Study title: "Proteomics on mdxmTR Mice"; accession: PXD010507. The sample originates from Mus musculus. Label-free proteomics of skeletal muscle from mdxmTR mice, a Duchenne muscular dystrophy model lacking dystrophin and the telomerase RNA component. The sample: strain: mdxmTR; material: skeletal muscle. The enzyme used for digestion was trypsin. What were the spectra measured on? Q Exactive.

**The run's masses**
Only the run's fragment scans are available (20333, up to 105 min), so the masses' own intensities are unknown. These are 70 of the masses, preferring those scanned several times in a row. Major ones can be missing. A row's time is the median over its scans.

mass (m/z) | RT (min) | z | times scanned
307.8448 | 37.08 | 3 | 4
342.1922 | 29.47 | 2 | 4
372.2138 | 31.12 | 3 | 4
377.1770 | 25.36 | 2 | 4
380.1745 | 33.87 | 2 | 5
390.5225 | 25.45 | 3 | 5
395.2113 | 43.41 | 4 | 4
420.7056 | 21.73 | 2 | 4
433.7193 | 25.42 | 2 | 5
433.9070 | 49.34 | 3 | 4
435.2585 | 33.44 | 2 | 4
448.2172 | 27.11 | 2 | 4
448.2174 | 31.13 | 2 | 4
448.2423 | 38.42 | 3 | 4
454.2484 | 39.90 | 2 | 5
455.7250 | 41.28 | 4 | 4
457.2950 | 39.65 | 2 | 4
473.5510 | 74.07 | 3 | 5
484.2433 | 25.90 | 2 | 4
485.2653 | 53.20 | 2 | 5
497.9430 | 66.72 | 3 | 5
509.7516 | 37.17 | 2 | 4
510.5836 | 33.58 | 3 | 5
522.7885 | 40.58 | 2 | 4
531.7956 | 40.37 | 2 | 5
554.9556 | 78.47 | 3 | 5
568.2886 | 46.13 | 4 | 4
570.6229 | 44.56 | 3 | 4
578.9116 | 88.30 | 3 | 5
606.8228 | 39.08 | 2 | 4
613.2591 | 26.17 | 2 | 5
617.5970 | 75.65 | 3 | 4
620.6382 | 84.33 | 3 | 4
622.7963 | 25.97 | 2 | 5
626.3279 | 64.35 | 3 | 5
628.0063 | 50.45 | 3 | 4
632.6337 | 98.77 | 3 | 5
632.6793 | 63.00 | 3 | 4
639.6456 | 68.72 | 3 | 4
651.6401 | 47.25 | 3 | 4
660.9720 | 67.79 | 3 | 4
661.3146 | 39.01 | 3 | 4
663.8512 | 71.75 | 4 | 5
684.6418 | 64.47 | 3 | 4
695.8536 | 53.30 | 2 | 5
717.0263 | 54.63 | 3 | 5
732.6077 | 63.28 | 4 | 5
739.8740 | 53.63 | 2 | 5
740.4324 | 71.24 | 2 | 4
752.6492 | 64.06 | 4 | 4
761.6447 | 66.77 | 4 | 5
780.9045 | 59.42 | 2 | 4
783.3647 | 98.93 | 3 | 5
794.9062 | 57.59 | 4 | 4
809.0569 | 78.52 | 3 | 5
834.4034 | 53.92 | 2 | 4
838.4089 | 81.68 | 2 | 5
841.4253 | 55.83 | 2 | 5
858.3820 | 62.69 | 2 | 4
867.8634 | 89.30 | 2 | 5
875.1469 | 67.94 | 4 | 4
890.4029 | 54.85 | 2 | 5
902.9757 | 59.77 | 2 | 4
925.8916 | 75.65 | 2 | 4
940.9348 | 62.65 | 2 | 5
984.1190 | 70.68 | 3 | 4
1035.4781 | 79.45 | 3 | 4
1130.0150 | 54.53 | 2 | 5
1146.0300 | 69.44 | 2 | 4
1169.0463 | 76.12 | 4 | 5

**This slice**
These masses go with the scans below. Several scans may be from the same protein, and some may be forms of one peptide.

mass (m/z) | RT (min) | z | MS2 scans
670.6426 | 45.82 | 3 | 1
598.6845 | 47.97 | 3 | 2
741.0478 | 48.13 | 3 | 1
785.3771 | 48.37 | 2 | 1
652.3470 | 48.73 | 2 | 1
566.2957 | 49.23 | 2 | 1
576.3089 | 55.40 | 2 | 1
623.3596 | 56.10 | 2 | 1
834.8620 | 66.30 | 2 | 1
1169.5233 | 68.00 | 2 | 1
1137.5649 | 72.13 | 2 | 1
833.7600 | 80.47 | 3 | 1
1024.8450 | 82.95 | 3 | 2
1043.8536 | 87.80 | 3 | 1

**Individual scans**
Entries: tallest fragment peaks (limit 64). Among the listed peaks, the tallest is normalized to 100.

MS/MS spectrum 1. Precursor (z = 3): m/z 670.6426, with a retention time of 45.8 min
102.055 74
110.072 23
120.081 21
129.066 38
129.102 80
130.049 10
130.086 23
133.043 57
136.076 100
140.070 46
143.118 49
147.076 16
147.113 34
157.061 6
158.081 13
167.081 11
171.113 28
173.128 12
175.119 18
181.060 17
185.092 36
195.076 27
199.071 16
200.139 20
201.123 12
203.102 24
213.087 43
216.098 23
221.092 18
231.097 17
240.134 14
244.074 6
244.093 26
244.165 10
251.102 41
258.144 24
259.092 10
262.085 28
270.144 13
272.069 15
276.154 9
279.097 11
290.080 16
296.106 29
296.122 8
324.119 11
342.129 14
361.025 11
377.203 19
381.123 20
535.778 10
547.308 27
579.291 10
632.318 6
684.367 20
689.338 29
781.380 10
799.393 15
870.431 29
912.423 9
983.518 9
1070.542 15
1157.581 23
Peak assignments:
y1: 147.11
y2: 276.15
y3: 377.20
y5: 547.31
y6: 684.37
y7: 799.39
y8: 870.43
y9: 983.52
y10: 1070.54
y10^2: 535.78
y11: 1157.58
y11^2: 579.29
b2: 231.10
y1-H2O: 129.10
y1-NH3: 130.09
y2-H2O: 258.14
y7-H2O: 781.38
b2-H2O: 213.09
b3-H2O: 342.13
a1: 102.06
a2: 203.10
int C(cam)YG: 381.12
Imm-H: 110.07
Imm-C(cam): 133.04
Imm-Y: 136.08
Ranking:
1. ETEC(cam)YGLSSLADHGITEK (prob. 99%)

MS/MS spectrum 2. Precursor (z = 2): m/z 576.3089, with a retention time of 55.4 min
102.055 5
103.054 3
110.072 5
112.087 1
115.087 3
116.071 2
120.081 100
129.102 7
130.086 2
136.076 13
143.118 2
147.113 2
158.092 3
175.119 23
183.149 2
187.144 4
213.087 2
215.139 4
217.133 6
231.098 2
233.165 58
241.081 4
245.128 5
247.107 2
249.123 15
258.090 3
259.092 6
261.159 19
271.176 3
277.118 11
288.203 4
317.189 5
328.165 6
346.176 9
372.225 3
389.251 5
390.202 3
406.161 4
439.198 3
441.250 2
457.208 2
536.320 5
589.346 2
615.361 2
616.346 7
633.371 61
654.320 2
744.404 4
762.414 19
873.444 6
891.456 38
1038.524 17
Peak assignments:
y1: 175.12
y2: 288.20
y3: 389.25
y4: 536.32
y5: 633.37
y5^2: 317.19
y6: 762.41
y7: 891.46
y8: 1038.52
b2: 261.16
b3: 390.20
y1-NH3: 158.09
y2-NH3: 271.18
y3-NH3: 372.23
y5-H2O: 615.36
y5-NH3: 616.35
y6-H2O: 744.40
y7-H2O: 873.44
a2: 233.17
int TI-CO: 187.14
int TI: 215.14
int PF-CO: 217.13
int EE-CO: 231.10
int EE-H2O: 241.08
int PF: 245.13
int FT: 249.12
int EE: 259.09
int FE: 277.12
int PFT-H2O: 328.17
int PFT: 346.18
int FEE: 406.16
Imm-E: 102.06
Imm-R-NH3: 112.09
Imm-F: 120.08
Ranking:
1. IFEEPFTIR (prob. 99%)

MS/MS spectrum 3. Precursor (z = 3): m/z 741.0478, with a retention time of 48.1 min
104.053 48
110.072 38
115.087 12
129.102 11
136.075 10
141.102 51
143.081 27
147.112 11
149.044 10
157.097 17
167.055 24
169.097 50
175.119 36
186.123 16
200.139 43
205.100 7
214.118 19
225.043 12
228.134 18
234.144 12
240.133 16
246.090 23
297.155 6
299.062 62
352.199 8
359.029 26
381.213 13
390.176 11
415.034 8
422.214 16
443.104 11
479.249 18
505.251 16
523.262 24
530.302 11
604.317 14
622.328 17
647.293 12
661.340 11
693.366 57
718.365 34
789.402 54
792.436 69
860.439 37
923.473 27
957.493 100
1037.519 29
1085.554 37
Peak assignments:
y1: 175.12
y5: 530.30
y6: 661.34
y7: 718.37
y8: 789.40
y9: 860.44
y10: 957.49
y10^2: 479.25
y12: 1085.55
b4: 422.21
b5: 523.26
b6: 622.33
b7: 693.37
b8: 792.44
b9: 923.47
b10: 1037.52
b5-H2O: 505.25
b6-H2O: 604.32
int AA-CO: 115.09
int VG-CO: 129.10
int AP-CO: 141.10
int AA: 143.08
int VG: 157.10
int AP: 169.10
int NV-CO: 186.12
int NV: 214.12
int VGA: 228.13
int APA: 240.13
int MN: 246.09
int GAPA: 297.16
int LHT: 352.20
Imm-M: 104.05
Imm-H: 110.07
Ranking:
1. (cam)-GGLHTVAVMNVGAPAAGMNAAVR (prob. 45%)
2. GGLH(cam)TVAVMNVGAPAAGMNAAVR (prob. 25%)
3. anything else (prob. 30%)
These differ only in where the modification sits.

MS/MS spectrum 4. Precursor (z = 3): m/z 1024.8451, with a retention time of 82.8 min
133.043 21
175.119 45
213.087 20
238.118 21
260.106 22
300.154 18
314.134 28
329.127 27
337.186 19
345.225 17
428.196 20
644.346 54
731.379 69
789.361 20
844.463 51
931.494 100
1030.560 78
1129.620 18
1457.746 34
Peak assignments:
y1: 175.12
y3: 345.23
y6: 644.35
y7: 731.38
y8: 844.46
y9: 931.49
y10: 1030.56
y11: 1129.62
y14: 1457.75
b8: 789.36
int PD: 213.09
int C(cam)V: 260.11
int VEA: 300.15
int TPD: 314.13
int PAC(cam): 329.13
int PAC(cam)V: 428.20
Imm-C(cam): 133.04
Ranking:
1. MGVEAVMALLEGTPDTPAC(cam)VVSLSGNQAVR (prob. 90%)

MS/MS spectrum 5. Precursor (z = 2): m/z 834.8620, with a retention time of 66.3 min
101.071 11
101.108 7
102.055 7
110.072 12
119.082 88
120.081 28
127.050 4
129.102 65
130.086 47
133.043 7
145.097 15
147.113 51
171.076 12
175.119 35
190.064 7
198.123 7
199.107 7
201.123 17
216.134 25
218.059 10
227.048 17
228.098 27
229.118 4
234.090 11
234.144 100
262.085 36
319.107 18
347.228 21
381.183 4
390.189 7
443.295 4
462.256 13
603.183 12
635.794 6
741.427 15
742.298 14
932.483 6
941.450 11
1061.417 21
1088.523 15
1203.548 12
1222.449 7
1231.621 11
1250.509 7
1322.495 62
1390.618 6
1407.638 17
Peak assignments:
y1: 147.11
y2: 234.14
y3: 347.23
y4: 462.26
y9: 941.45
y10: 1088.52
y11: 1203.55
y13: 1407.64
b2: 262.09
b3: 319.11
b12: 1322.50
y1-H2O: 129.10
y1-NH3: 130.09
y2-H2O: 216.13
y13-NH3: 1390.62
a2: 234.09
int C(cam)G-CO: 190.06
int IS: 201.12
int C(cam)G: 218.06
int DI: 229.12
Imm-K: 101.11
Imm-F: 120.08
Imm-C(cam): 133.04
Ranking:
1. TC(cam)GFDFSGALEDISK with a sodium ion in place of a proton (+21.982 Da) (unlocalised) (prob. 90%)

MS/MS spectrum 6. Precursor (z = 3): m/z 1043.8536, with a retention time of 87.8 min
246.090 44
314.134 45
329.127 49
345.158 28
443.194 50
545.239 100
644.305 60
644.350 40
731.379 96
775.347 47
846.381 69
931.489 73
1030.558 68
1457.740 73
Peak assignments:
y6: 644.35
y7: 731.38
y9: 931.49
y10: 1030.56
y14: 1457.74
b2: 246.09
b3: 345.16
b5: 545.24
b6: 644.31
b7: 775.35
b8: 846.38
int TPD: 314.13
int PAC(cam): 329.13
Ranking:
1. (cam)-MGVEAVMALLEGTPDTPAC(cam)VVSLSGNQAVR (prob. 40%)
2. anything else (prob. 60%)

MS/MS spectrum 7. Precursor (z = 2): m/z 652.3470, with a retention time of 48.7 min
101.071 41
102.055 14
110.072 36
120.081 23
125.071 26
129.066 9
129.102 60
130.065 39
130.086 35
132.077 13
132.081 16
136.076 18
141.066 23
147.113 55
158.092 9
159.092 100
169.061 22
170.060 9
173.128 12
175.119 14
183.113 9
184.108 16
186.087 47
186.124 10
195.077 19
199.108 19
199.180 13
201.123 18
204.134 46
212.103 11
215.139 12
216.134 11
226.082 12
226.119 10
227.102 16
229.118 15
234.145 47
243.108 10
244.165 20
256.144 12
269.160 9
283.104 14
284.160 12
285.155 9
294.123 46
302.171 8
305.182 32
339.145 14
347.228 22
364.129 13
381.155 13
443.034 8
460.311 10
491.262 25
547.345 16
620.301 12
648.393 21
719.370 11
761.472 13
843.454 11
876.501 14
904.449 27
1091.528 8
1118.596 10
Peak assignments:
y1: 147.11
y2: 234.15
y3: 347.23
y4: 460.31
y5: 547.35
y6: 648.39
y7: 761.47
y8: 876.50
y10: 1118.60
b2: 186.09
y1-H2O: 129.10
y1-NH3: 130.09
y2-H2O: 216.13
b2-NH3: 169.06
b3-NH3: 283.10
a2: 158.09
int LTS-H2O: 284.16
int LTS: 302.17
Imm-Q: 101.07
Ranking:
1. ANNQDLTSLLSK (prob. 99%)
Likely interfering peptide: NPWGQVEWTGK, 2+, precursor 651.32. Ions: y2 204.13, b2 212.10, y3 305.18, y4 491.26, y5 620.30, y6 719.37, y8 904.45

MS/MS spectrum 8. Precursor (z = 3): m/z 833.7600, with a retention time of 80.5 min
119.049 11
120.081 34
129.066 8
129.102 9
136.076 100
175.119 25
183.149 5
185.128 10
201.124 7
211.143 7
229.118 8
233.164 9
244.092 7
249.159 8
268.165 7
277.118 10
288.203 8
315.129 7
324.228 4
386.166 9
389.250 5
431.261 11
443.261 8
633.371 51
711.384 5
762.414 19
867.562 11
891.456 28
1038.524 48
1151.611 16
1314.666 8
Relative to scan 2, this peptide measures about 1347.65 Da heavier. Shared peaks include that scan's y1, y2, y3, y5, y6, y7 and y8.
Peak assignments:
y1: 175.12
y2: 288.20
y3: 389.25
y5: 633.37
y6: 762.41
y7: 891.46
y8: 1038.52
y9: 1151.61
y10: 1314.67
b2: 185.13
b3-H2O: 268.17
b8-H2O: 711.38
int AG: 129.07
int GAD: 244.09
int FE: 277.12
int AGAD: 315.13
Imm-F: 120.08
Imm-Y: 136.08
Ranking:
1. LATMAGLAAGADAAYIFEEPFTIR (prob. 90%)

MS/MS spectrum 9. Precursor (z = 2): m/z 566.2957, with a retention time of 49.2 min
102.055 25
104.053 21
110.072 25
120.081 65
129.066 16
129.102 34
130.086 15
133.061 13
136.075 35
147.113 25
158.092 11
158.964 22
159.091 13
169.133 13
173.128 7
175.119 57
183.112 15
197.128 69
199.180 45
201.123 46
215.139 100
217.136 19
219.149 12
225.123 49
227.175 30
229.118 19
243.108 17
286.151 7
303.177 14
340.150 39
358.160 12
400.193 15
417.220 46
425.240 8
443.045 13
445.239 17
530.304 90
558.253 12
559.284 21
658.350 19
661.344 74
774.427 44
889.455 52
Peak assignments:
y1: 175.12
y2: 303.18
y3: 417.22
y4: 530.30
y5: 661.34
y6: 774.43
y7: 889.46
b3: 358.16
y1-NH3: 158.09
y2-NH3: 286.15
y3-NH3: 400.19
b2-H2O: 225.12
b3-H2O: 340.15
a1: 102.06
a2: 215.14
int LD-CO: 201.12
int LD: 229.12
int NQ: 243.11
Imm-M: 104.05
Ranking:
1. ELDLMINQR (prob. 99%)

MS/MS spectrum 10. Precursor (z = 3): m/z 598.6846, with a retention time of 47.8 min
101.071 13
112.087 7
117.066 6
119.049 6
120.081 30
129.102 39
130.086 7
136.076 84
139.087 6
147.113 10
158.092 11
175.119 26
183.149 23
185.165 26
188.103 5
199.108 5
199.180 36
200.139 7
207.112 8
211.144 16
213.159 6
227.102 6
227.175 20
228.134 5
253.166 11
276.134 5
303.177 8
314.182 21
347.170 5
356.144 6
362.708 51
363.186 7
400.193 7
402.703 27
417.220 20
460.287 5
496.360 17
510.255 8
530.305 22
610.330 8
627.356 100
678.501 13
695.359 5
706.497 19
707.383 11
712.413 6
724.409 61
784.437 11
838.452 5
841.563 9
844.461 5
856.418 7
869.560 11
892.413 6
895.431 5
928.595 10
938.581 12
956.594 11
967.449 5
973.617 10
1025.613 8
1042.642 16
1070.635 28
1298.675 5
Peak assignments:
y1: 175.12
y3: 303.18
y4: 417.22
y5: 530.31
y6: 627.36
y6^2: 314.18
y7: 724.41
y7^2: 362.71
y8: 838.45
y12: 1298.68
y14^2: 784.44
b2: 227.18
b4: 496.36
b6: 706.50
b7: 869.56
b8: 956.59
b9: 1070.64
y1-NH3: 158.09
y4-NH3: 400.19
y6-NH3: 610.33
y7-NH3: 707.38
b8-H2O: 938.58
a2: 199.18
a6: 678.50
a7: 841.56
a8: 928.60
a9: 1042.64
int PL-CO: 183.15
int LN-CO: 200.14
int PL: 211.14
int LN: 228.13
Imm-R-NH3: 112.09
Imm-Y: 136.08
Ranking:
1. ILIRPLYSNPPLNGAR (prob. 99%)

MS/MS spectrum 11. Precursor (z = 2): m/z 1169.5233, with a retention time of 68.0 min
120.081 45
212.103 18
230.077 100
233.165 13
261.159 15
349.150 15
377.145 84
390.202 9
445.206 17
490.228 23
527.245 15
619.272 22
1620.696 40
Peak assignments:
y14: 1620.70
b2: 230.08
b3: 377.15
b4: 490.23
b5: 619.27
a3: 349.15
int PN: 212.10
int FL-CO: 233.17
int FL: 261.16
int FLE: 390.20
int PNLSD: 527.25
Imm-F: 120.08
Ranking:
1. DNFLEVPNLSDSVC(cam)EDEEVK (prob. 90%)

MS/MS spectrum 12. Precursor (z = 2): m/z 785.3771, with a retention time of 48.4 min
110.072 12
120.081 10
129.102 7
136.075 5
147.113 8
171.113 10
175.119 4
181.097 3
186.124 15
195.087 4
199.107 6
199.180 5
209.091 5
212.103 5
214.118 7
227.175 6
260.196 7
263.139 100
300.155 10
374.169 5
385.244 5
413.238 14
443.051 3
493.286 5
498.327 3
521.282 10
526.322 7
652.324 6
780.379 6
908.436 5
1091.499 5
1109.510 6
Peak assignments:
y2: 263.14
b2: 214.12
b5: 521.28
b6: 652.32
b7: 780.38
b8: 908.44
b11: 1109.51
b11-H2O: 1091.50
a2: 186.12
a5: 493.29
int LG: 171.11
int PT-H2O: 181.10
int GH: 195.09
int PT: 199.11
Imm-H: 110.07
Imm-F: 120.08
Ranking:
1. NVLGHMQQGGSPTPF (prob. 99%)

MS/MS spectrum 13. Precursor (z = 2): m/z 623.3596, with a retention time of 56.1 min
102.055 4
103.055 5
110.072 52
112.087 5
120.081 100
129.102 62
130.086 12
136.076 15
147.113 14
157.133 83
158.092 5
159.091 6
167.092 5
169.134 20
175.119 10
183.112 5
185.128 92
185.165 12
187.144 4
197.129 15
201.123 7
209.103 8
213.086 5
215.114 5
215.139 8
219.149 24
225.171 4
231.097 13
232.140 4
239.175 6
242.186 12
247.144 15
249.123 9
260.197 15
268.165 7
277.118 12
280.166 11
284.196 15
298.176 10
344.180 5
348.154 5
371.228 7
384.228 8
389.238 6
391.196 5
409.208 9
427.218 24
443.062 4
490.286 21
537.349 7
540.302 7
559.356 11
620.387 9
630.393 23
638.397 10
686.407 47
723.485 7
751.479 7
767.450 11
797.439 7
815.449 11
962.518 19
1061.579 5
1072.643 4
Peak assignments:
y1: 147.11
y2: 260.20
y3: 389.24
y4: 490.29
y6: 686.41
y7: 815.45
y8: 962.52
y9: 1061.58
b2: 185.13
b3: 284.20
y1-H2O: 129.10
y1-NH3: 130.09
y2-H2O: 242.19
y3-H2O: 371.23
y7-H2O: 797.44
a2: 157.13
int PV-CO: 169.13
int VT-H2O: 183.11
int PV: 197.13
int VT: 201.12
int TE-H2O: 213.09
int VF-CO: 219.15
int TE: 231.10
int VF: 247.14
int FQ(deam)-CO: 249.12
int FQ(deam): 277.12
int PVT-H2O: 280.17
int PVT: 298.18
int TEL: 344.18
int Q(deam)PVT: 427.22
int PVTEL: 540.30
Imm-E: 102.06
Imm-F: 120.08
Ranking:
1. ALVFQ(deam)PVTELK (prob. 99%)

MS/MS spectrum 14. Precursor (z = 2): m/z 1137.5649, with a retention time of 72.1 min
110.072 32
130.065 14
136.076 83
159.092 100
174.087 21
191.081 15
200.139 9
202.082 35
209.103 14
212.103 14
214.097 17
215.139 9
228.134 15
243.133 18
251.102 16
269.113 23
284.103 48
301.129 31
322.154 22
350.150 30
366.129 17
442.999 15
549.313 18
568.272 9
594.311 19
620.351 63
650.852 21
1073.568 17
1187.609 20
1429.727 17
Peak assignments:
y2: 269.11
b5: 549.31
b6: 620.35
b10: 1073.57
b11: 1187.61
b11^2: 594.31
b12^2: 650.85
b13: 1429.73
y2-H2O: 251.10
y3-NH3: 366.13
int NS-CO: 174.09
int NL-CO: 200.14
int NS: 202.08
int HA: 209.10
int PN: 212.10
int LE-CO: 215.14
int NL: 228.13
int LE: 243.13
int WN: 301.13
int YW-CO: 322.15
int YW: 350.15
int PNLEN: 568.27
Imm-H: 110.07
Imm-Y: 136.08
Imm-W: 159.09
Ranking:
1. GIIQHAPNLENIELYWNSY (prob. 90%)

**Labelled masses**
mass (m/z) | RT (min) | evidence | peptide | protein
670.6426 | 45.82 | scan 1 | ETEC(cam)YGLSSLADHGITEK | Ppp1r3a
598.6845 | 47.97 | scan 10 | ILIRPLYSNPPLNGAR | Got2
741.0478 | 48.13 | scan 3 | (cam)-GGLHTVAVMNVGAPAAGMNAAVR (only a guess) | Pfkm, if the peptide is right
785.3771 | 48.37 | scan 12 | NVLGHMQQGGSPTPF | Pfkm
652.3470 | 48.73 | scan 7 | ANNQDLTSLLSK | Ppp1r3a
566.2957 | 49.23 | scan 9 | ELDLMINQR | Ppp1r3a
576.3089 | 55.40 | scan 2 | IFEEPFTIR | Pfkm
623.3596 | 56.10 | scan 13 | ALVFQ(deam)PVTELK | Pfkm
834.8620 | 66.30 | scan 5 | TC(cam)GFDFSGALEDISK plus a sodium ion in place of a proton (+21.982 Da), site not determined | Got2
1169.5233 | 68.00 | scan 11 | DNFLEVPNLSDSVC(cam)EDEEVK | Ppp1r3a
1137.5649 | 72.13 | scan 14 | GIIQHAPNLENIELYWNSY | Ndrg2
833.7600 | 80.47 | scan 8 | LATMAGLAAGADAAYIFEEPFTIR | Pfkm
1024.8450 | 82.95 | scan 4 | MGVEAVMALLEGTPDTPAC(cam)VVSLSGNQAVR | Pfkm
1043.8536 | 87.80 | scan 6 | (cam)-MGVEAVMALLEGTPDTPAC(cam)VVSLSGNQAVR (only a guess) | Pfkm, if the peptide is right

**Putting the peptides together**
- Scans 1, 7, 9 and 11: 4 peptides of Protein phosphatase 1 regulatory subunit 3A (Ppp1r3a, Q99MR9). These scans cover residues 13-32, 320-328, 542-553 and 684-701 of its 1089 residues.
- Scans 2, 4, 8, 12 and 13: 5 peptides of ATP-dependent 6-phosphofructokinase, muscle type (Pfkm, P47857). These scans cover residues 316-345, 580-603, 657-671 and 717-727 of its 780 residues. Scans 3 and 6 may belong here too.
- Scans 5 and 10: 2 peptides of Aspartate aminotransferase, mitochondrial (Got2, P05202). These scans cover residues 186-200 and 310-325 of its 430 residues.